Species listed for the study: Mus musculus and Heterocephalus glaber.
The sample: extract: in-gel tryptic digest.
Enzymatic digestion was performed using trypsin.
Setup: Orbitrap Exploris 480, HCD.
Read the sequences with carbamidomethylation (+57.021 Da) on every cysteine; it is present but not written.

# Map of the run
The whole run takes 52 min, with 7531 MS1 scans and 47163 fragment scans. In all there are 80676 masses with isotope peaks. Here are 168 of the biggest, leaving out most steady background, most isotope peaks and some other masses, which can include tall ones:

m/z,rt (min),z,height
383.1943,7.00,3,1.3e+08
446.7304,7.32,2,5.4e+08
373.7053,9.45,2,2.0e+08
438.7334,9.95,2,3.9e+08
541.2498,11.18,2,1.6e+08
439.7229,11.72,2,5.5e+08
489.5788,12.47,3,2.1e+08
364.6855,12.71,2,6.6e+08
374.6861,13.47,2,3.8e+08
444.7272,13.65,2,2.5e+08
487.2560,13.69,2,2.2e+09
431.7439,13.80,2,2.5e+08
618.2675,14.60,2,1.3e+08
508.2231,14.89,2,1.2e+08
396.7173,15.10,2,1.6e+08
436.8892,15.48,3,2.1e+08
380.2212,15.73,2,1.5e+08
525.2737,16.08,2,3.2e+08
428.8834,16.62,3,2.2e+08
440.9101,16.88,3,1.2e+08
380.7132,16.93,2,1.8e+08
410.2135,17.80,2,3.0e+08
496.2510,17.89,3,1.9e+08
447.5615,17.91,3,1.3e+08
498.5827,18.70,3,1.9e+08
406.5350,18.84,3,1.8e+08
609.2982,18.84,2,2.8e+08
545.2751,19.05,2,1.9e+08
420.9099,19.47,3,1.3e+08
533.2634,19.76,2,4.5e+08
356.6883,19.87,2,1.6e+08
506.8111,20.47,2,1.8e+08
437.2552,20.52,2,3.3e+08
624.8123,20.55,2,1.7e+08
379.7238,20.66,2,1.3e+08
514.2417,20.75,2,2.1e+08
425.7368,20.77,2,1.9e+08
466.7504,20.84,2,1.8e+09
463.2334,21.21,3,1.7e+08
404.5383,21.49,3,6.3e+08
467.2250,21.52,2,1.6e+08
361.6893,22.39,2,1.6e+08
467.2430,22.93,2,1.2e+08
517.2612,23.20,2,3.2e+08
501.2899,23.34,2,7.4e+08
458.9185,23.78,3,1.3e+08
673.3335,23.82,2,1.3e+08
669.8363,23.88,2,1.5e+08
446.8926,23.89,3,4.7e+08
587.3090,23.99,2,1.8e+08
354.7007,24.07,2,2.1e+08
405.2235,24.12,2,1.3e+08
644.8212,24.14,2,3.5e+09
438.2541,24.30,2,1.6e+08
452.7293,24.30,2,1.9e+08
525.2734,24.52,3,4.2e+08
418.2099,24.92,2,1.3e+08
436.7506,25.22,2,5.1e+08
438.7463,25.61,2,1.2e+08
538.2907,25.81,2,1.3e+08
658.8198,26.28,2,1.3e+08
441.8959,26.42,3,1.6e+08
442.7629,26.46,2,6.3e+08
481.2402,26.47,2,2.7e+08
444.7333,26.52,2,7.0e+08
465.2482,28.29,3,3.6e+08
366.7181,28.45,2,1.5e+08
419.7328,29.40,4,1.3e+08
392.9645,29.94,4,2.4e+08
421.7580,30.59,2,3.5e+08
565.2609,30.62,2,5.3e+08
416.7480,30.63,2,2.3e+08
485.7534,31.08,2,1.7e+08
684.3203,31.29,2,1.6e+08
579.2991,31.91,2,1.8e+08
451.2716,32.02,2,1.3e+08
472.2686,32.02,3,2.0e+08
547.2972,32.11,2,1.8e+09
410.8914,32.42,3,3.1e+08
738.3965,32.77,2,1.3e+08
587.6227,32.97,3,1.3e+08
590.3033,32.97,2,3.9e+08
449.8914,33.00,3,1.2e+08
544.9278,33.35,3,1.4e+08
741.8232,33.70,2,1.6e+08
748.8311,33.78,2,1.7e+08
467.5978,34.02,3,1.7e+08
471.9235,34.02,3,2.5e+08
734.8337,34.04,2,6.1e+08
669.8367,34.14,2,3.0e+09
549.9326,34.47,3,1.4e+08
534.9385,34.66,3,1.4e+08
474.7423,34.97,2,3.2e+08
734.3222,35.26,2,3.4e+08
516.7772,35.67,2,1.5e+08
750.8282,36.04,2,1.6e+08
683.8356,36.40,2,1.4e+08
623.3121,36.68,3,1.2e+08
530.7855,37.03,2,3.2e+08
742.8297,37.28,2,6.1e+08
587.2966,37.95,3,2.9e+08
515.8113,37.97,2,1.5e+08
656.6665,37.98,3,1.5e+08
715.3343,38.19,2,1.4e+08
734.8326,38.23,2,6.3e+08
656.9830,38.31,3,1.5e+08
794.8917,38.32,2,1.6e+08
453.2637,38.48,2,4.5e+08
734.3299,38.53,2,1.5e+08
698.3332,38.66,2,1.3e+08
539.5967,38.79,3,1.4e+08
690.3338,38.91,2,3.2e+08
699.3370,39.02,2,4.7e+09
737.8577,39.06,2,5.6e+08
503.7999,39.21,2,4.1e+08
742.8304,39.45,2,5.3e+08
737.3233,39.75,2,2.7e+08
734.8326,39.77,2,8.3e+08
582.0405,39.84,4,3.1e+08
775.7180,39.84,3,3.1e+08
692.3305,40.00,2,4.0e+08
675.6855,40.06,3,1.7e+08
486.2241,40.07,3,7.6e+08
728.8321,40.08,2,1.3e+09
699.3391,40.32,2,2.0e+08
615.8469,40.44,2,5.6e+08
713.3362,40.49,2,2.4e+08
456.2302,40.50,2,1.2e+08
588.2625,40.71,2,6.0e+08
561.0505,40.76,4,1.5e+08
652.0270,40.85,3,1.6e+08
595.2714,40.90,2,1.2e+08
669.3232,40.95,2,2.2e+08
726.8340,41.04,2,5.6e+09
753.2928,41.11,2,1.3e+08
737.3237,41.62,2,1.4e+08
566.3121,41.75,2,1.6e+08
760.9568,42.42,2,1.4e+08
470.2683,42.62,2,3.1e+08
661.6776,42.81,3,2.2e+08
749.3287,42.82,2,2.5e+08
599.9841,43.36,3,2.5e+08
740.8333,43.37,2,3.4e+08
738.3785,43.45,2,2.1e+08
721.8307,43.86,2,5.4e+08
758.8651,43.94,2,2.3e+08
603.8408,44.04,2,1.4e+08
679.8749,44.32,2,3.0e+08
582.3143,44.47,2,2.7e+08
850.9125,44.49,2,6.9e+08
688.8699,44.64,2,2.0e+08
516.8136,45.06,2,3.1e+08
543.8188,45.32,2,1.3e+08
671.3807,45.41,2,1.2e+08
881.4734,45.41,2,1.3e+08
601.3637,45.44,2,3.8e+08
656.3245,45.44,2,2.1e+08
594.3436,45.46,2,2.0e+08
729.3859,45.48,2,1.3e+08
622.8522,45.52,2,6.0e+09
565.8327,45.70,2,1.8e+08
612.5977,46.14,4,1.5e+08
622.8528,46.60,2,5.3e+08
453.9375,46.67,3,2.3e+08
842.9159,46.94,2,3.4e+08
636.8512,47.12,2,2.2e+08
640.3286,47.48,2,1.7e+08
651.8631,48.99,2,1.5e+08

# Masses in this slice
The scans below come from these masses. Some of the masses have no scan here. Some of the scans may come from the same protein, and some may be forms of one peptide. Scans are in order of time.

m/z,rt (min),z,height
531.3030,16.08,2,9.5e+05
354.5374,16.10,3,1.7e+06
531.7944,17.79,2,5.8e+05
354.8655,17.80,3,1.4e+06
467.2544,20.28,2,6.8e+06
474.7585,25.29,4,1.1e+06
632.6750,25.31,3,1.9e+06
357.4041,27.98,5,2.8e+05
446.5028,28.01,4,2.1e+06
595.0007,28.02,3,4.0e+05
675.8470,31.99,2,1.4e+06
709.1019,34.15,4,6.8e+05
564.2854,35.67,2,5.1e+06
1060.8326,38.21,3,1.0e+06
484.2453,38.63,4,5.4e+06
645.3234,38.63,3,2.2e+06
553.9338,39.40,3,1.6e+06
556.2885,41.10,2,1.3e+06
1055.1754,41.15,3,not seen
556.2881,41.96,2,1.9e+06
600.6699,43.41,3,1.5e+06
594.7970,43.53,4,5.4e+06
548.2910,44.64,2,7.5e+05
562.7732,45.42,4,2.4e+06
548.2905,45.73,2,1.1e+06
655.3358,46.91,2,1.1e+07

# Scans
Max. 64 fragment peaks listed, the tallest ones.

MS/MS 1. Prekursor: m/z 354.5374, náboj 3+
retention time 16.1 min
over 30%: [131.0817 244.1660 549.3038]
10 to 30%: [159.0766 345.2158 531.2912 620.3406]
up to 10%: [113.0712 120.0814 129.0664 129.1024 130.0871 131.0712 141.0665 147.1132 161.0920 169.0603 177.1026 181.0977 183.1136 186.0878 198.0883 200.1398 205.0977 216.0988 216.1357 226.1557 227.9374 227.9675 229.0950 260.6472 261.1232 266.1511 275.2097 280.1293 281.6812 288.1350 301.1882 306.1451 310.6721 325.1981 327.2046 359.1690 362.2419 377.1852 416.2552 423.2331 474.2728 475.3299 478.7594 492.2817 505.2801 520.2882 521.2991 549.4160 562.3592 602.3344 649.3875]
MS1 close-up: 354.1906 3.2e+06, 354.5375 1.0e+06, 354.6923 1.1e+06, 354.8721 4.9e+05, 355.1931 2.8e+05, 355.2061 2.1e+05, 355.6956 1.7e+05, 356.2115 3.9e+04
Candidate peptides: {"ANNLSSLSKK": "very likely, 90%"}
Source protein: Vesicle-trafficking protein SEC22b (SEC22B, A0A0P6JGG9, Heterocephalus glaber)
Fragment assignments: {"y1-H2O": 129.10, "y1-NH3": 130.09, "y1": 147.11, "b2-NH3": 169.06, "b2": 186.09, "y2": 275.21, "y5++": 281.68, "y6++": 325.20, "y3-NH3": 345.22, "y3": 362.24, "y4": 475.33, "y5": 562.36, "y6": 649.39}
Likely interfering peptide: SAGFTPK/2 at m/z 354.19, with b2 159.08, b3 216.10, y2 244.17, y4 492.28, y5 549.30, y6 620.34

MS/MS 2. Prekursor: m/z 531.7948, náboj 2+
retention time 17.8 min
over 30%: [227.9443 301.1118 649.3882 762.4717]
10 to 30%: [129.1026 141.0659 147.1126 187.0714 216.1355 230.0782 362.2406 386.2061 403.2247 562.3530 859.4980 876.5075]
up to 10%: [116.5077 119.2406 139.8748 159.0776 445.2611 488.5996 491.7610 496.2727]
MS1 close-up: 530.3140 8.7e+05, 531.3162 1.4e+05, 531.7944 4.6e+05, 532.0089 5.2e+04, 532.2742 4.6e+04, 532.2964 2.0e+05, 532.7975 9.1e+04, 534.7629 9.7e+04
Relative to scan 1, this peptide measures about 0.98 Da heavier. The peaks in common include scan 1's y1, y3, y5 and y6. Shifted by that mass: that scan's b2 to 187.07.
Candidate peptides: {"AN(deam)NLSSLSKK": "near certain, 98%"}
Source protein: Vesicle-trafficking protein SEC22b (SEC22B, A0A0P6JGG9, Heterocephalus glaber)
Fragment assignments: {"y1-H2O": 129.10, "y1": 147.11, "a2": 159.08, "b2": 187.07, "SK internal": 216.14, "N(deam)N internal": 230.08, "b3": 301.11, "y3": 362.24, "y9++": 496.27, "y5": 562.35, "y6": 649.39, "y7": 762.47, "y8-NH3": 859.50, "y8": 876.51}

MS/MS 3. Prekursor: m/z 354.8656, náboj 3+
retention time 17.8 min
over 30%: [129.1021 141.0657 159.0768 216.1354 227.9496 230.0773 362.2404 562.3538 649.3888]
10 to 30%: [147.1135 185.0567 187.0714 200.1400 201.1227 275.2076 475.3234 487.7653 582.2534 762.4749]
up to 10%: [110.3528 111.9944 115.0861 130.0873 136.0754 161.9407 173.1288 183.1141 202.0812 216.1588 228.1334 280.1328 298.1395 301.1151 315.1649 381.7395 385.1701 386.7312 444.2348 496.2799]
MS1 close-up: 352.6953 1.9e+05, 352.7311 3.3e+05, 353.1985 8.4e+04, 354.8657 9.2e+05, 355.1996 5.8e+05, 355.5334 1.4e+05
The same neutral mass as scan 2, at another charge and at about the same time. Shared peaks include scan 2's b2, b3, y1, y3, y5, y6, y7 and y9++.
Candidate peptides: {"AN(deam)NLSSLSKK": "very likely, 95%"}
Source protein: Vesicle-trafficking protein SEC22b (SEC22B, A0A0P6JGG9, Heterocephalus glaber)
Fragment assignments: {"y1-H2O": 129.10, "y1-NH3": 130.09, "y1": 147.11, "a2": 159.08, "LS-CO internal": 173.13, "LS-H2O internal": 183.11, "b2": 187.07, "NL-CO internal": 200.14, "LS internal": 201.12, "N(deam)N-CO internal": 202.08, "SK internal": 216.14, "NL internal": 228.13, "N(deam)N internal": 230.08, "y2": 275.21, "b3": 301.12, "NLS internal": 315.16, "y3": 362.24, "y7++": 381.74, "y4": 475.32, "y9-NH3++": 487.77, "y9++": 496.28, "y5": 562.35, "y6": 649.39, "y7": 762.47}

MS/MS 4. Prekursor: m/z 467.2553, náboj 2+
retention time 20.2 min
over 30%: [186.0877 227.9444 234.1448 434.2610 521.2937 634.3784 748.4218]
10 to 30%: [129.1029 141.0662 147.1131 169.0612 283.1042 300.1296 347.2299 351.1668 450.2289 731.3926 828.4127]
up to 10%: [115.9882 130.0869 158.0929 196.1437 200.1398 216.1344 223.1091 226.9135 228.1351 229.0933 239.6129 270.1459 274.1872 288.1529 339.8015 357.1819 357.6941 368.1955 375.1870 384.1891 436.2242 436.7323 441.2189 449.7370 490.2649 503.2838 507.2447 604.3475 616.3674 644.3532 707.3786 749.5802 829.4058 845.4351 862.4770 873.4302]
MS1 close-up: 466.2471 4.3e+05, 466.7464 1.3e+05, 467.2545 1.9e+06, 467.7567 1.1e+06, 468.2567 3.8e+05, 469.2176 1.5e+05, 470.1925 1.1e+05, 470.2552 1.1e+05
Against scan 1, this peptide measures about 128.09 Da lighter. Shared peaks include that scan's b2 and y1. Moved by the same mass: scan 1's y3 to 234.14 (y2 here), y4 to 347.23 (y3 here), y5 to 434.26 (y4 here), y6 to 521.29 (y5 here).
Candidate peptides: {"ANNLSSLSK": "near certain, 99%"}
Source protein: Vesicle-trafficking protein SEC22b (SEC22B, A0A0P6JGG9, Heterocephalus glaber)
Fragment assignments: {"y1-H2O": 129.10, "y1-NH3": 130.09, "y1": 147.11, "a2": 158.09, "b2-NH3": 169.06, "b2": 186.09, "NL-CO internal": 200.14, "y2-H2O": 216.13, "NL internal": 228.14, "NN internal": 229.09, "y2": 234.14, "b3-NH3": 283.10, "b3": 300.13, "y3": 347.23, "SSLS internal": 375.19, "y4": 434.26, "y5-H2O": 503.28, "y5": 521.29, "y6-H2O": 616.37, "y6": 634.38, "y7-NH3": 731.39, "y7": 748.42, "y8-NH3": 845.44}

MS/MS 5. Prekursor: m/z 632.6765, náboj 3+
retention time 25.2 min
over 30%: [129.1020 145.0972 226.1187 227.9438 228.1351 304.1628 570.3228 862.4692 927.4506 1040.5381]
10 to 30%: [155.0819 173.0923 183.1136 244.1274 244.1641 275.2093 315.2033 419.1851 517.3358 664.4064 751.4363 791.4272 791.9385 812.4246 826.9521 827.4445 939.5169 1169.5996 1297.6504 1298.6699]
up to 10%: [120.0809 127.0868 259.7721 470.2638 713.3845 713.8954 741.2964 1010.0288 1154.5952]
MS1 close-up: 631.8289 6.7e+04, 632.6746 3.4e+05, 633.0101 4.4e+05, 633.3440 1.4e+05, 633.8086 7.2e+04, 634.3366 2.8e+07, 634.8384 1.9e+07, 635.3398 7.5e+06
Candidate peptides: {"ATAAGVKQTESTSFLEKK": "near certain, 99%"}
Source protein: Proteasome subunit alpha type-6 (Psma6, Q9QUM9, Mus musculus)
Fragment assignments: {"imm. F": 120.08, "y1-H2O": 129.10, "a2": 145.10, "b2-H2O": 155.08, "b2": 173.09, "b3-H2O": 226.12, "AGV internal": 228.14, "b3": 244.13, "y2": 275.21, "y8++": 470.26, "y4": 517.34, "y5": 664.41, "y12++": 713.38, "y6": 751.44, "y14++": 791.43, "y15++": 826.95, "y16++": 862.47, "y8": 939.52, "y10": 1169.60, "y11": 1297.65}

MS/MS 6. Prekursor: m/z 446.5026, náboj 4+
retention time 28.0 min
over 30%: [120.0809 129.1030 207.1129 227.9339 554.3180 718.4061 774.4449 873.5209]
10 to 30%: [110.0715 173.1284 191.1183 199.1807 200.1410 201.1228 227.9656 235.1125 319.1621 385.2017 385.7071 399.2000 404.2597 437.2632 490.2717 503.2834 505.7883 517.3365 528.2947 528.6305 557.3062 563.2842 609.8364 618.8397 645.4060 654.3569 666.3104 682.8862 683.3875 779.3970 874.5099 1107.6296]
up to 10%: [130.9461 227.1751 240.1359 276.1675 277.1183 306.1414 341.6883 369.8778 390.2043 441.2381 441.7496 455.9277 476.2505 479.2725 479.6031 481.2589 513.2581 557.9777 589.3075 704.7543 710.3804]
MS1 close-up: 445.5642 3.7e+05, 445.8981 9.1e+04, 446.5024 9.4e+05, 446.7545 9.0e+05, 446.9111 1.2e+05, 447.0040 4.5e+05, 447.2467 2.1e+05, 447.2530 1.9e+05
Candidate peptides: {"ISFAKEPHVEQITRK": "near certain, 99%"}
Source protein: Peroxynitrite isomerase THAP4 (GW7_11074, G5C3S1, Heterocephalus glaber)
Fragment assignments: {"imm. H": 110.07, "imm. F": 120.08, "y1-H2O": 129.10, "a2": 173.13, "AK internal": 200.14, "b2": 201.12, "y9+++": 369.88, "y3": 404.26, "y7++": 437.26, "FAKE internal": 476.25, "y12+++": 479.27, "y12+++ M+1": 479.60, "y8++": 505.79, "y13+++": 528.29, "y13+++ M+1": 528.63, "y9++": 554.32, "y14+++": 557.31, "y10-H2O++": 609.84, "y10++": 618.84, "y5": 645.41, "y11++": 682.89, "y11++ M+1": 683.39, "y12++": 718.41, "y6": 774.44, "y7": 873.52, "y9": 1107.63}

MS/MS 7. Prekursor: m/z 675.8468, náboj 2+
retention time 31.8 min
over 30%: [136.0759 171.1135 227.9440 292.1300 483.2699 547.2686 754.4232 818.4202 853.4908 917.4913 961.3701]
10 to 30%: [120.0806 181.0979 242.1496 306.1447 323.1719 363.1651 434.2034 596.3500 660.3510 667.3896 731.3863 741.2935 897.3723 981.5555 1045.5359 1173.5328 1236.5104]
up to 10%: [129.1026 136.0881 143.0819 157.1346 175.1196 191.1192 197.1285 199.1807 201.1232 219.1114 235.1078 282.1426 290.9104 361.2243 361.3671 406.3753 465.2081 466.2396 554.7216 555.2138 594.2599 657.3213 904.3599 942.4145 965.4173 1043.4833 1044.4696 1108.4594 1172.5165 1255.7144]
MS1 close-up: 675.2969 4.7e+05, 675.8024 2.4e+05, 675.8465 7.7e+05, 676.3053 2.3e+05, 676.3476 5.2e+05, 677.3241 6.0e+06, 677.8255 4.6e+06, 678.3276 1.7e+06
Candidate peptides: {"AAYQVSALPM(ox)GAR": "near certain, 99%"}
Source protein: 2-iminobutanoate/2-iminopropanoate deaminase (HRSP12, G5B8Y4, Heterocephalus glaber)
Fragment assignments: {"imm. Y": 136.08, "b2": 143.08, "y1": 175.12, "b3": 306.14, "AYQ internal": 363.17, "b4": 434.20, "y5-CH4SO": 483.27, "y5": 547.27, "y6-CH4SO": 596.35, "y6": 660.35, "y7-CH4SO": 667.39, "y7": 731.39, "y8-CH4SO": 754.42, "y8": 818.42, "y9-CH4SO": 853.49, "y9": 917.49, "y10-CH4SO": 981.56, "y10": 1045.54}
Likely interfering peptide: IGAFGYM(ox)ECSAK/2 at m/z 675.30, with b2 171.11, b3 242.15, y5 594.26, y6 741.29, y7 904.36, y11 1236.51

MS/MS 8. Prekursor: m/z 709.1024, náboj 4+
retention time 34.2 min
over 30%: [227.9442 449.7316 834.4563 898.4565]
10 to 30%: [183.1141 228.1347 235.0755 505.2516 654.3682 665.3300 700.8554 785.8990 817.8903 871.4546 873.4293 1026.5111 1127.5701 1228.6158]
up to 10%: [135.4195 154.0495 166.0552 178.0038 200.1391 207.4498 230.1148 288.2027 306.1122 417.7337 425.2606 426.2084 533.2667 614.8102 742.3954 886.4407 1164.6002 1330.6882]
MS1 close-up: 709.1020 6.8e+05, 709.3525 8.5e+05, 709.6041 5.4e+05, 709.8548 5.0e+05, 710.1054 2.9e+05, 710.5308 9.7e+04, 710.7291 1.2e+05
Candidate peptides: {"LNSEGKLEQTVSM(ox)ATTTQPM(ox)TQHLR": "near certain, 99%"}
Source protein: Peroxynitrite isomerase THAP4 (GW7_11074, G5C3S1, Heterocephalus glaber)
Fragment assignments: {"a2": 200.14, "b2": 228.13, "QT internal": 230.11, "SM(ox) internal": 235.08, "y2": 288.20, "SM(ox)A internal": 306.11, "y7-CH4SO++": 417.73, "y3": 425.26, "y7++": 449.73, "y8-NH3++": 505.25, "y10++": 614.81, "y5": 654.37, "y11++": 665.33, "y12++": 700.86, "b7": 742.40, "y14++": 817.89, "y7-CH4SO": 834.46, "b8": 871.45, "y7": 898.46, "y8": 1026.51, "y9": 1127.57, "y10": 1228.62}

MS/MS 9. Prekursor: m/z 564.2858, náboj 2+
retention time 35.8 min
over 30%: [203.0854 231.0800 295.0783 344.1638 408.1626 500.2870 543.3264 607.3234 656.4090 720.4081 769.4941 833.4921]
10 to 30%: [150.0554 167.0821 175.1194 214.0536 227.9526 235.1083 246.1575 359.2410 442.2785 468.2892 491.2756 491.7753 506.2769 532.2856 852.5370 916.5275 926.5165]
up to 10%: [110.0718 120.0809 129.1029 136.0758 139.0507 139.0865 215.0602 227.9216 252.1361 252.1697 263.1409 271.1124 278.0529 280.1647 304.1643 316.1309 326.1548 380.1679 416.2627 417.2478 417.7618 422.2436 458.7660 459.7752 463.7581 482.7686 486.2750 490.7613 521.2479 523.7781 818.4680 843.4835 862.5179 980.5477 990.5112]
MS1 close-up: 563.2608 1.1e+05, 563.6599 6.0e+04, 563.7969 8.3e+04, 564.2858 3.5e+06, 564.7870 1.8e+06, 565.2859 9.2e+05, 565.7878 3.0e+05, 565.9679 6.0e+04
Candidate peptides: {"MM(diox)LLTM(ox)IAR": "likely, 70%", "M(diox)MLLTM(ox)IAR": "long shot, 15%"}
Source protein: Vesicle-trafficking protein SEC22b (SEC22B, A0A0P6JGG9, Heterocephalus glaber)
Fragment assignments for the leading candidate: {"y1": 175.12, "y2": 246.16, "b2": 295.08, "y5++": 304.16, "y3": 359.24, "a3": 380.17, "b3": 408.16, "y7++": 417.25, "y4-CH4SO": 442.28, "y4": 506.28, "b4": 521.25, "p-CH4SO++": 532.29, "y5-CH4SO": 543.33, "y5": 607.32, "y6-CH4SO": 656.41, "y6": 720.41, "y7-CH4SO": 769.49, "y7": 833.49}

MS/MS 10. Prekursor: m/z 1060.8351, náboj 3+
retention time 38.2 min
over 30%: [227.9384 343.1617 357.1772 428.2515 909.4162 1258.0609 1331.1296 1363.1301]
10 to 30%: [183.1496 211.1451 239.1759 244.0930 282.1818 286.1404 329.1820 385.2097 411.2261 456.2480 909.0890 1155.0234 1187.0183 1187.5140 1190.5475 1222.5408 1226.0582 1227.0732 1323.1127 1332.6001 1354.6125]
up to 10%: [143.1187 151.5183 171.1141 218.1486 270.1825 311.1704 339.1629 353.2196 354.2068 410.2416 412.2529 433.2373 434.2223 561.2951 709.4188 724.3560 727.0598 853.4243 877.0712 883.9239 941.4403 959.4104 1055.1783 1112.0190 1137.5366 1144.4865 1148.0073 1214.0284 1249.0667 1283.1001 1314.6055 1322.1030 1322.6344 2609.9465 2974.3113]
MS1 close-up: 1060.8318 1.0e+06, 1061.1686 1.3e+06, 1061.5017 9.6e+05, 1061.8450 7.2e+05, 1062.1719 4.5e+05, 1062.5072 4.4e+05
Candidate peptides: {"VADGLPLAASM(ox)QEDEQSGRDLQ(deam)QYQSQAK": "toss-up, 40%", "VADGLPLAASM(ox)QEDEQSGRDLQQ(deam)YQSQAK": "long shot, 35%", "VADGLPLAASM(ox)QEDEQ(deam)SGRDLQQYQSQAK": "long shot, 20%"}
Source protein: Vesicle-trafficking protein SEC22b (SEC22B, A0A0P6JGG9, Heterocephalus glaber)
Fragment assignments for the leading candidate: {"a2": 143.12, "b2": 171.11, "y2": 218.15, "ADG internal": 244.09, "PLA internal": 282.18, "b3": 286.14, "y3-NH3": 329.18, "b4": 343.16, "PLAA internal": 353.22, "ADGL internal": 357.18, "a5": 428.25, "y4": 433.24, "b5": 456.25, "y5": 561.30, "y6": 724.36, "y15++": 883.92, "y16++": 941.44, "y20-CH4SO++": 1155.02, "y20++": 1187.02, "y20++ M+1": 1187.51, "y21-CH4SO++": 1190.55, "y21-NH3++": 1214.03, "y21++": 1222.54, "y22-CH4SO++": 1226.06, "y22-H2O++": 1249.07, "y22++": 1258.06, "y23++": 1314.61, "y24-CH4SO++": 1331.13, "y24-NH3++": 1354.61, "y24++": 1363.13}

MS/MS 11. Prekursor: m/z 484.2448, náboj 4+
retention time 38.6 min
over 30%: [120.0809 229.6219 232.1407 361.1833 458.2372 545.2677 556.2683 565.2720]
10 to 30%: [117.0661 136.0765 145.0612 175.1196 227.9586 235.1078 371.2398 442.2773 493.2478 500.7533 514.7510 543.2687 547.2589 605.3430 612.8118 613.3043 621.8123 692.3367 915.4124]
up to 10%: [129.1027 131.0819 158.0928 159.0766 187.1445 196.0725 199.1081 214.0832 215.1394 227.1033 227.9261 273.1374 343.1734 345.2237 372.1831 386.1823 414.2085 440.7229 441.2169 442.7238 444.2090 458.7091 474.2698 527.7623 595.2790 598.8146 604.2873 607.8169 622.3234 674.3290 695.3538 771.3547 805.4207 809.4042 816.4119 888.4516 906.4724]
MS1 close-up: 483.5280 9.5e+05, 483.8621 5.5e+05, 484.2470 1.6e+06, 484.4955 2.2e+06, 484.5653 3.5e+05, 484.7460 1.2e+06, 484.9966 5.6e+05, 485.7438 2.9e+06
Candidate peptides: {"GSSAGFDRHITIFSPEGR": "near certain, 99%"}
Source protein: Proteasome subunit alpha type-6 (Psma6, Q9QUM9, Mus musculus)
Fragment assignments: {"a2": 117.07, "imm. F": 120.08, "SA-CO internal": 131.08, "b2": 145.06, "y1-NH3": 158.09, "SA internal": 159.08, "y1": 175.12, "IT-CO internal": 187.14, "PE-CO internal": 199.11, "b3-H2O": 214.08, "IT internal": 215.14, "PE internal": 227.10, "y4++": 229.62, "y2": 232.14, "FS internal": 235.11, "y5++": 273.14, "y3-H2O": 343.17, "y3": 361.18, "y4": 458.24, "b10++": 514.75, "y5": 545.27, "b11-H2O++": 556.27, "b11++": 565.27, "b12-H2O++": 612.81, "b12-NH3++": 613.30, "b12++": 621.81, "y6-H2O": 674.33, "y6": 692.34, "b13++": 695.35, "y7": 805.42, "y14++": 816.41, "y8-H2O": 888.45, "y8": 906.47, "b9": 915.41}

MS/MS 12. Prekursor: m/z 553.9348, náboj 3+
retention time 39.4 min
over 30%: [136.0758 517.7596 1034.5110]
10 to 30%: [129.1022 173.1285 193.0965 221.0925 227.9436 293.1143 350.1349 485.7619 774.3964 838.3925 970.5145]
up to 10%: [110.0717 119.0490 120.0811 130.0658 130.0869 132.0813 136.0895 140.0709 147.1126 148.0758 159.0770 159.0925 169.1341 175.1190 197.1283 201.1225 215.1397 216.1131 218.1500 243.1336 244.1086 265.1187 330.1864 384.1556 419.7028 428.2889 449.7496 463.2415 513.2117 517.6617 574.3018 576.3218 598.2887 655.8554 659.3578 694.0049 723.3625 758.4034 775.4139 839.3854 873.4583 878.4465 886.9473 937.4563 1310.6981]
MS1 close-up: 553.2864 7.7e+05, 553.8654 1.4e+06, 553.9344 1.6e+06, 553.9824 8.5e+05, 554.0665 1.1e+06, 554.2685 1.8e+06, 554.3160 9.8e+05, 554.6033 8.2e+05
Candidate peptides: {"YGYEIPVDM(ox)LCKR": "near certain, 99%"}
Source protein: Proteasome subunit alpha type-6 (Psma6, Q9QUM9, Mus musculus)
Fragment assignments: {"imm. Y": 136.08, "PV-CO internal": 169.13, "y1": 175.12, "a2": 193.10, "PV internal": 197.13, "EI-CO internal": 215.14, "b2": 221.09, "EI internal": 243.13, "YE-CO internal": 265.12, "YE internal": 293.11, "GYE internal": 350.13, "b3": 384.16, "y6++": 419.70, "y3": 463.24, "y8-CH4SO++": 485.76, "y8++": 517.76, "y9++": 574.30, "y4": 576.32, "y5": 723.36, "y6-CH4SO": 774.40, "y6": 838.39, "y7-CH4SO": 873.46, "y7": 937.46, "y8-CH4SO": 970.51, "y8": 1034.51}

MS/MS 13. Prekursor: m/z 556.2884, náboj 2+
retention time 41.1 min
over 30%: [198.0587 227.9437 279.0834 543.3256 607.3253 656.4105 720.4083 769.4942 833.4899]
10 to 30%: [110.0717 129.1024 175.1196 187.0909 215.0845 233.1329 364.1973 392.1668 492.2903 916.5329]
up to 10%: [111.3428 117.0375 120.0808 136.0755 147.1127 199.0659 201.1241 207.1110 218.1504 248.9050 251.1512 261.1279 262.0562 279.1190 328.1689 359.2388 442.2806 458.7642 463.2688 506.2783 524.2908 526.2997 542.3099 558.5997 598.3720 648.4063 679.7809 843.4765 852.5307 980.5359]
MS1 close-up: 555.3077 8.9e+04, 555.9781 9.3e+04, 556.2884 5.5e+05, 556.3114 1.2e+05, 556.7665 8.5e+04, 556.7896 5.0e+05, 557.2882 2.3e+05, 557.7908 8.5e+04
Candidate peptides: {"MM(ox)LLTM(ox)IAR": "very likely, 90%", "M(ox)MLLTM(ox)IAR": "long shot, 10%"}
Source protein: Vesicle-trafficking protein SEC22b (SEC22B, A0A0P6JGG9, Heterocephalus glaber)
Fragment assignments for the leading candidate: {"y1": 175.12, "b2-CH4SO": 215.08, "b2": 279.08, "b3-CH4SO": 328.17, "y3": 359.24, "b3": 392.17, "y4-CH4SO": 442.28, "y4": 506.28, "p-CH4SO++": 524.29, "y5-CH4SO": 543.33, "y5": 607.33, "y6-CH4SO": 656.41, "y6": 720.41, "y7-CH4SO": 769.49, "y7": 833.49, "y8-CH4SO": 916.53, "y8": 980.54}

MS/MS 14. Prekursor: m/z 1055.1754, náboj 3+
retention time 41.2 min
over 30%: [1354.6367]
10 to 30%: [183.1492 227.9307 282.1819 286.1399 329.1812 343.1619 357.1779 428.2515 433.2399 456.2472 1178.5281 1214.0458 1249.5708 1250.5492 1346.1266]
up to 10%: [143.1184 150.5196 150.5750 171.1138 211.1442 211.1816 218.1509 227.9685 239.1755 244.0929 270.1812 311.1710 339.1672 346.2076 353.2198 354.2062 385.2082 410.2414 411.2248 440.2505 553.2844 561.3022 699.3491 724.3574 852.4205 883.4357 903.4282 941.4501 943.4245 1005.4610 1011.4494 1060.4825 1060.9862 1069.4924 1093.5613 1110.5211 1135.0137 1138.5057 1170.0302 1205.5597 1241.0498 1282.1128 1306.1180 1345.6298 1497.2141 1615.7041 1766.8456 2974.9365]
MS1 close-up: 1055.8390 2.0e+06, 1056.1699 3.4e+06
Candidate peptides: {"VADGLPLAASMQEDEQSGRDLQQYQSQAK": "near certain, 99%"}
Source protein: Vesicle-trafficking protein SEC22b (SEC22B, A0A0P6JGG9, Heterocephalus glaber)
Fragment assignments: {"a2": 143.12, "b2": 171.11, "LP-CO internal": 183.15, "LP internal": 211.14, "y2": 218.15, "ADG internal": 244.09, "PLA internal": 282.18, "b3": 286.14, "y3-NH3": 329.18, "b4": 343.16, "y3": 346.21, "PLAA internal": 353.22, "DLQ internal": 357.18, "a5": 428.25, "y4": 433.24, "PLAAS internal": 440.25, "b5": 456.25, "y5": 561.30, "y6": 724.36, "y7": 852.42, "y15++": 883.44, "y17++": 1005.46, "y18-H2O++": 1060.48, "y18-NH3++": 1060.99, "y18++": 1069.49, "y9": 1093.56, "y19++": 1135.01, "y20-NH3++": 1170.03, "y20++": 1178.53, "y21++": 1214.05, "y22-NH3++": 1241.05, "y22++": 1249.57, "y23++": 1306.12, "y24-H2O++": 1345.63, "y24-NH3++": 1346.13, "y24++": 1354.64, "y27++": 1497.21}

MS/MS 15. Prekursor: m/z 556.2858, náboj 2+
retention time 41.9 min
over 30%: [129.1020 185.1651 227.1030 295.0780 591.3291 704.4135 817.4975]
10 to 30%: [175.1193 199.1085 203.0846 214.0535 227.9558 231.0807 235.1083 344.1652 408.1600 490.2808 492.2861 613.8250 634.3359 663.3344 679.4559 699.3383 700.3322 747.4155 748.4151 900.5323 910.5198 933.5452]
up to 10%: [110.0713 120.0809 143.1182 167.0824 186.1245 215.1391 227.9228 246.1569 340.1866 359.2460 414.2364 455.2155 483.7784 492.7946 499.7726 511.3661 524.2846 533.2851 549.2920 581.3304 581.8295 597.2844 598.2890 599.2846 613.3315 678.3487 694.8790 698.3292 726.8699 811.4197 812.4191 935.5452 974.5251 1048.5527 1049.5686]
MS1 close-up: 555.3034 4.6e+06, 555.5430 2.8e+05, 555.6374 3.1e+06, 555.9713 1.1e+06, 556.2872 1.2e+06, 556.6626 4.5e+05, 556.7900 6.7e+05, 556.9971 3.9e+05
Candidate peptides: {"M(ox)M(ox)LLTMIAR": "near certain, 99%"}
Source protein: Vesicle-trafficking protein SEC22b (SEC22B, A0A0P6JGG9, Heterocephalus glaber)
Fragment assignments: {"y1": 175.12, "b2-CH4SO": 231.08, "y2": 246.16, "b2": 295.08, "b3-CH4SO": 344.17, "b3": 408.16, "y4": 490.28, "y5": 591.33, "y6": 704.41, "y7": 817.50, "y8-CH4SO": 900.53}

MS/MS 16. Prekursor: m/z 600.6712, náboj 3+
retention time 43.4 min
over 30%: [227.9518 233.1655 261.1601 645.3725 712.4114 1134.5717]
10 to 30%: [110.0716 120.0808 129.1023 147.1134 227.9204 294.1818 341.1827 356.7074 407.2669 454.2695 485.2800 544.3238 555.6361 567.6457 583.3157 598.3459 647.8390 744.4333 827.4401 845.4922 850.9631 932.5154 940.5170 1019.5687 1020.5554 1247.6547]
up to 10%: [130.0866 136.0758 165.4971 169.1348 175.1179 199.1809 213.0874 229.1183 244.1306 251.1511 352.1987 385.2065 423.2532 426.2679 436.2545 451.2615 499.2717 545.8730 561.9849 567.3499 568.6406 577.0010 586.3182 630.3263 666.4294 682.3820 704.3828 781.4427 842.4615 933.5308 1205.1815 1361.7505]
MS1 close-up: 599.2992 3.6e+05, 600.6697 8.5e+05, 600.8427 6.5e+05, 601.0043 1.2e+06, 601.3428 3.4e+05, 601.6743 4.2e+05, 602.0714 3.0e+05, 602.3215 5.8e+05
Candidate peptides: {"VPDKLLDSSTVTHLFK": "near certain, 99%"}
Source protein: Proteasome subunit alpha type-6 (Psma6, Q9QUM9, Mus musculus)
Fragment assignments: {"imm. H": 110.07, "imm. F": 120.08, "y1-H2O": 129.10, "y1-NH3": 130.09, "y1": 147.11, "a2": 169.13, "y2": 294.18, "PDK internal": 341.18, "THL internal": 352.20, "y3": 407.27, "y7++": 423.25, "PDKL internal": 454.27, "y4": 544.32, "PDKLL internal": 567.35, "y15+++": 567.65, "y5": 645.37, "b6": 666.43, "PDKLLD internal": 682.38, "y6": 744.43, "b7": 781.44, "b15++": 827.44, "y15-NH3++": 842.46, "y7": 845.49, "y15++": 850.96, "y8": 932.52, "y9": 1019.57, "y10": 1134.57, "y11": 1247.65}

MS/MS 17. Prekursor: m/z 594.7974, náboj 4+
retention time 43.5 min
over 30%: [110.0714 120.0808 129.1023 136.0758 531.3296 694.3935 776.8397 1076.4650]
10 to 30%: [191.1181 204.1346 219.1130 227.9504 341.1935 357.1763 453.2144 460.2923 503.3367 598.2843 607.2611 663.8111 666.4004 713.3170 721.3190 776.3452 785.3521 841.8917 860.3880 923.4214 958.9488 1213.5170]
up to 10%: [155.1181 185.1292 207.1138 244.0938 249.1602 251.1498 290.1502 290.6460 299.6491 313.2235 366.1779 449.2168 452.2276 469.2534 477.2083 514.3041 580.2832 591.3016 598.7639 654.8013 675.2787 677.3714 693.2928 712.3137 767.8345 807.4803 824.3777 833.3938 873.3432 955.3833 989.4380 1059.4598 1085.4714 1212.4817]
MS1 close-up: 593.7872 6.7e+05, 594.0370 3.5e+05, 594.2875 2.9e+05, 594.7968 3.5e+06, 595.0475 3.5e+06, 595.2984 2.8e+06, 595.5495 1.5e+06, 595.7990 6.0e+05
Candidate peptides: {"KLAFAYLQDLHSEFDEQHGK": "near certain, 99%"}
Source protein: Vesicle-trafficking protein SEC22b (SEC22B, A0A0P6JGG9, Heterocephalus glaber)
Fragment assignments: {"imm. H": 110.07, "imm. F": 120.08, "y1-H2O": 129.10, "imm. Y": 136.08, "LA internal": 185.13, "AF-CO internal": 191.12, "y2": 204.13, "AF internal": 219.11, "QD internal": 244.09, "LH internal": 251.15, "AFA internal": 290.15, "y5-H2O++": 290.65, "y5++": 299.65, "b3": 313.22, "y3": 341.19, "LQD internal": 357.18, "DLH internal": 366.18, "y4-NH3": 452.23, "AFAY internal": 453.21, "b4": 460.29, "y4": 469.25, "a5": 503.34, "b5-NH3": 514.30, "b5": 531.33, "y5-H2O": 580.28, "y5": 598.28, "y10-NH3++": 598.76, "y10++": 607.26, "y11-H2O++": 654.80, "y11++": 663.81, "a6": 666.40, "b6-NH3": 677.37, "b6": 694.39, "y12-H2O++": 712.31, "y6": 713.32, "y12++": 721.32, "y13-H2O++": 776.35, "y13-NH3++": 776.84, "y13++": 785.35, "b7": 807.48, "y14-NH3++": 833.39, "y14++": 841.89, "y7": 860.39, "y15++": 923.42, "y16++": 958.95, "y8": 989.44, "y9": 1076.47, "y10": 1213.52}

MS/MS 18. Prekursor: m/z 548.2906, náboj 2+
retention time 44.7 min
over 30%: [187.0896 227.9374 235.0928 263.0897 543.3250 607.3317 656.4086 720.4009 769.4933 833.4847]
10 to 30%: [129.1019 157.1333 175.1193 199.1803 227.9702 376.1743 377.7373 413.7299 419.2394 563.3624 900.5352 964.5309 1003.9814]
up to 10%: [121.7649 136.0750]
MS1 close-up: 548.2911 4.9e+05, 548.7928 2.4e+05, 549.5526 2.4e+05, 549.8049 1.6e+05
Compared with scan 13, the neutral mass is about 16.00 Da lighter. Shared peaks include that scan's y1, y5, y6 and y7. Shifted by that mass: scan 13's b2 to 263.09, b3 to 376.17, y8 to 964.53.
Candidate peptides: {"MMLLTM(ox)IAR": "near certain, 99%"}
Source protein: Vesicle-trafficking protein SEC22b (SEC22B, A0A0P6JGG9, Heterocephalus glaber)
Fragment assignments: {"y1": 175.12, "a2": 235.09, "b2": 263.09, "b3": 376.17, "y5-CH4SO": 543.33, "y5": 607.33, "y6-CH4SO": 656.41, "y6": 720.40, "y7-CH4SO": 769.49, "y7": 833.48, "y8-CH4SO": 900.54, "y8": 964.53}

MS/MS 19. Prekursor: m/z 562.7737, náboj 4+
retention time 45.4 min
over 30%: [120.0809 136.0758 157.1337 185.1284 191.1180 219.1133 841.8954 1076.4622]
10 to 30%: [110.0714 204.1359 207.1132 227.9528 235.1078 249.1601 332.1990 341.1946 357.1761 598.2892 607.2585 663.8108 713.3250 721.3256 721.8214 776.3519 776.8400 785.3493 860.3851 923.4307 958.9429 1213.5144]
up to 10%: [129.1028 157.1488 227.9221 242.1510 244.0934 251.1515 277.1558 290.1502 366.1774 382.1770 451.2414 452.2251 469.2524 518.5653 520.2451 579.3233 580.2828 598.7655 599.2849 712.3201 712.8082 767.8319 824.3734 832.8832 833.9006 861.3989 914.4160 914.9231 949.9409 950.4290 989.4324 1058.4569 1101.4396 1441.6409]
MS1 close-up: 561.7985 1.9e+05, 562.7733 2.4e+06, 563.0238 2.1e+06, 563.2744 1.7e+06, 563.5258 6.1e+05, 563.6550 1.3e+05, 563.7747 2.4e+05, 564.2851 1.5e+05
Against scan 17, this peptide measures about 128.09 Da lighter. Recurring here: that scan's y10, y10++, y11++, y12++, y13++, y14++, y15++ and y16++. Moved by the same mass: that scan's b3 to 185.13 (b2 here), b4 to 332.20 (b3 here).
Candidate peptides: {"LAFAYLQDLHSEFDEQHGK": "near certain, 99%"}
Source protein: Vesicle-trafficking protein SEC22b (SEC22B, A0A0P6JGG9, Heterocephalus glaber)
Fragment assignments: {"imm. H": 110.07, "imm. F": 120.08, "y1-H2O": 129.10, "imm. Y": 136.08, "a2": 157.13, "b2": 185.13, "AF-CO internal": 191.12, "y2": 204.14, "AY-CO internal": 207.11, "AF internal": 219.11, "AY internal": 235.11, "LQ internal": 242.15, "QD internal": 244.09, "YL-CO internal": 249.16, "LH internal": 251.15, "YL internal": 277.16, "AFA internal": 290.15, "b3": 332.20, "y3": 341.19, "LQD internal": 357.18, "DLH internal": 366.18, "FAY internal": 382.18, "y4-H2O": 451.24, "y4-NH3": 452.23, "y4": 469.25, "y5-H2O": 580.28, "y5": 598.29, "y10++": 607.26, "y11++": 663.81, "y18+++": 712.32, "y12-NH3++": 712.81, "y6": 713.33, "y12++": 721.33, "y12++ M+1": 721.82, "y13-H2O++": 776.35, "y13-NH3++": 776.84, "y13++": 785.35, "y14-H2O++": 832.88, "y14++": 841.90, "y7": 860.39, "y15-H2O++": 914.42, "y15-NH3++": 914.92, "y15++": 923.43, "y16-H2O++": 949.94, "y16-NH3++": 950.43, "y16++": 958.94, "y8": 989.43, "y9-H2O": 1058.46, "y9": 1076.46, "y10": 1213.51, "y12": 1441.64}

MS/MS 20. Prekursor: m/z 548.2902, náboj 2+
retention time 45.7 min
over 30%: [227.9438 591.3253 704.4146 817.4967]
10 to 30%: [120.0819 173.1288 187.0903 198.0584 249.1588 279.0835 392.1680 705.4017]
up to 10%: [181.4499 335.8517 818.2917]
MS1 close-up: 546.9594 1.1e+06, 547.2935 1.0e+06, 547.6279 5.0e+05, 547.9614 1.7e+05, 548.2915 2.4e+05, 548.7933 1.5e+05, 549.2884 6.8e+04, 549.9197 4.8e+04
Candidate peptides: {"M(ox)MLLTMIAR": "toss-up, 45%", "MM(ox)LLTMIAR": "toss-up, 45%"}
Source protein: Vesicle-trafficking protein SEC22b (SEC22B, A0A0P6JGG9, Heterocephalus glaber)
Fragment assignments for the leading candidate: {"b2": 279.08, "b3": 392.17, "y5": 591.33, "y6": 704.41, "y7": 817.50}

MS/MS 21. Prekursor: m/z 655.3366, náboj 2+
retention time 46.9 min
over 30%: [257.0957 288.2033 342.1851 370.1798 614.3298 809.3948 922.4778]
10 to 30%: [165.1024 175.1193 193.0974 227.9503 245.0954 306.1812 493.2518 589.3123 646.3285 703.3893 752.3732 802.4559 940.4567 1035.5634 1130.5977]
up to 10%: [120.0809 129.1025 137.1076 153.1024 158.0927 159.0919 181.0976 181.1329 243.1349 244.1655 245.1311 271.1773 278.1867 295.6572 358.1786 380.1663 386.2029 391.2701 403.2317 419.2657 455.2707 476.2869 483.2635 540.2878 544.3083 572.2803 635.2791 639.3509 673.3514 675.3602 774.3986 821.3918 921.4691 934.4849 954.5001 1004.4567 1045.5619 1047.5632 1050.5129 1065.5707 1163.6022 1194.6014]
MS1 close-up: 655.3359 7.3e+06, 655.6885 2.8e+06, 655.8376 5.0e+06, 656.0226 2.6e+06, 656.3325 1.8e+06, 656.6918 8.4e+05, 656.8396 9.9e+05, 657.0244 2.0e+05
Candidate peptides: {"PM(ox)ILSYWDLR": "likely, 75%"}
Fragment assignments: {"y1-NH3": 158.09, "imm. W": 159.09, "y1": 175.12, "b2-CH4SO": 181.10, "b2": 245.10, "y2-NH3": 271.18, "y2": 288.20, "b3": 358.18, "y3-NH3": 386.20, "y3": 403.23, "b5-H2O": 540.29, "y4-NH3": 572.28, "y4": 589.31, "p-H2O++": 646.33, "y5": 752.37, "y6-H2O": 821.39, "y7-H2O": 934.48, "b8-H2O": 1004.46, "y8-H2O": 1047.56, "y8": 1065.57, "y9-H2O": 1194.60}

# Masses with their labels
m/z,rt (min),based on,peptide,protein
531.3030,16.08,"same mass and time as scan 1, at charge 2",ANNLSSLSKK,SEC22B
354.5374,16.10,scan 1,ANNLSSLSKK,SEC22B
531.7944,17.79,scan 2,AN(deam)NLSSLSKK,SEC22B
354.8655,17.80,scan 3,AN(deam)NLSSLSKK,SEC22B
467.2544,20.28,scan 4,ANNLSSLSK,SEC22B
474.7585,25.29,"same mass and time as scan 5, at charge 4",ATAAGVKQTESTSFLEKK,Psma6
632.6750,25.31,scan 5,ATAAGVKQTESTSFLEKK,Psma6
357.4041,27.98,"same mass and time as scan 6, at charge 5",ISFAKEPHVEQITRK,Peroxynitrite isomerase THAP4 (G5C3S1)
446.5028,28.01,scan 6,ISFAKEPHVEQITRK,Peroxynitrite isomerase THAP4 (G5C3S1)
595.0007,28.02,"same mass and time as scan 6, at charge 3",ISFAKEPHVEQITRK,Peroxynitrite isomerase THAP4 (G5C3S1)
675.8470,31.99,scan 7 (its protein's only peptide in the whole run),AAYQVSALPM(ox)GAR,HRSP12 (rests on one peptide)
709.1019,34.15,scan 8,LNSEGKLEQTVSM(ox)ATTTQPM(ox)TQHLR,Peroxynitrite isomerase THAP4 (G5C3S1)
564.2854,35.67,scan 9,MM(diox)LLTM(ox)IAR (site uncertain),SEC22B
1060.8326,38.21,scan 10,VADGLPLAASM(ox)QEDEQSGRDLQ(deam)QYQSQAK (site uncertain),SEC22B
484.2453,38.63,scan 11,GSSAGFDRHITIFSPEGR,Psma6
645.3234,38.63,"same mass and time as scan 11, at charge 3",GSSAGFDRHITIFSPEGR,Psma6
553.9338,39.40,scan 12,YGYEIPVDM(ox)LCKR,Psma6
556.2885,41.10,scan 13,MM(ox)LLTM(ox)IAR (site uncertain),SEC22B
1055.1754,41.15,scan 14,VADGLPLAASMQEDEQSGRDLQQYQSQAK,SEC22B
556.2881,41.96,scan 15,M(ox)M(ox)LLTMIAR,SEC22B
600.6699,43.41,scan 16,VPDKLLDSSTVTHLFK,Psma6
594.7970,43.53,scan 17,KLAFAYLQDLHSEFDEQHGK,SEC22B
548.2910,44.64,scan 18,MMLLTM(ox)IAR,SEC22B
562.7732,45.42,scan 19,LAFAYLQDLHSEFDEQHGK,SEC22B
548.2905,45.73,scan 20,M(ox)MLLTMIAR (site uncertain),SEC22B
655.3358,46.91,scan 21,PM(ox)ILSYWDLR (uncertain),-

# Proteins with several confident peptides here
- Scans 1, 2, 3, 4, 9, 10, 13, 14, 15, 17, 18, 19 and 20: 6 peptides of Vesicle-trafficking protein SEC22b (SEC22B, A0A0P6JGG9, Heterocephalus glaber). These scans cover residues 1-38, 82-101 and 170-179 of its 215 residues.
- Scans 5, 11, 12 and 16: 4 peptides of Proteasome subunit alpha type-6 (Psma6, Q9QUM9, Mus musculus). These scans cover residues 4-21, 56-71, 105-117 and 165-182 of its 246 residues.
- Scans 6 and 8: 2 peptides of Peroxynitrite isomerase THAP4 (GW7_11074, G5C3S1, Heterocephalus glaber). These scans cover residues 302-316 and 319-343 of its 351 residues.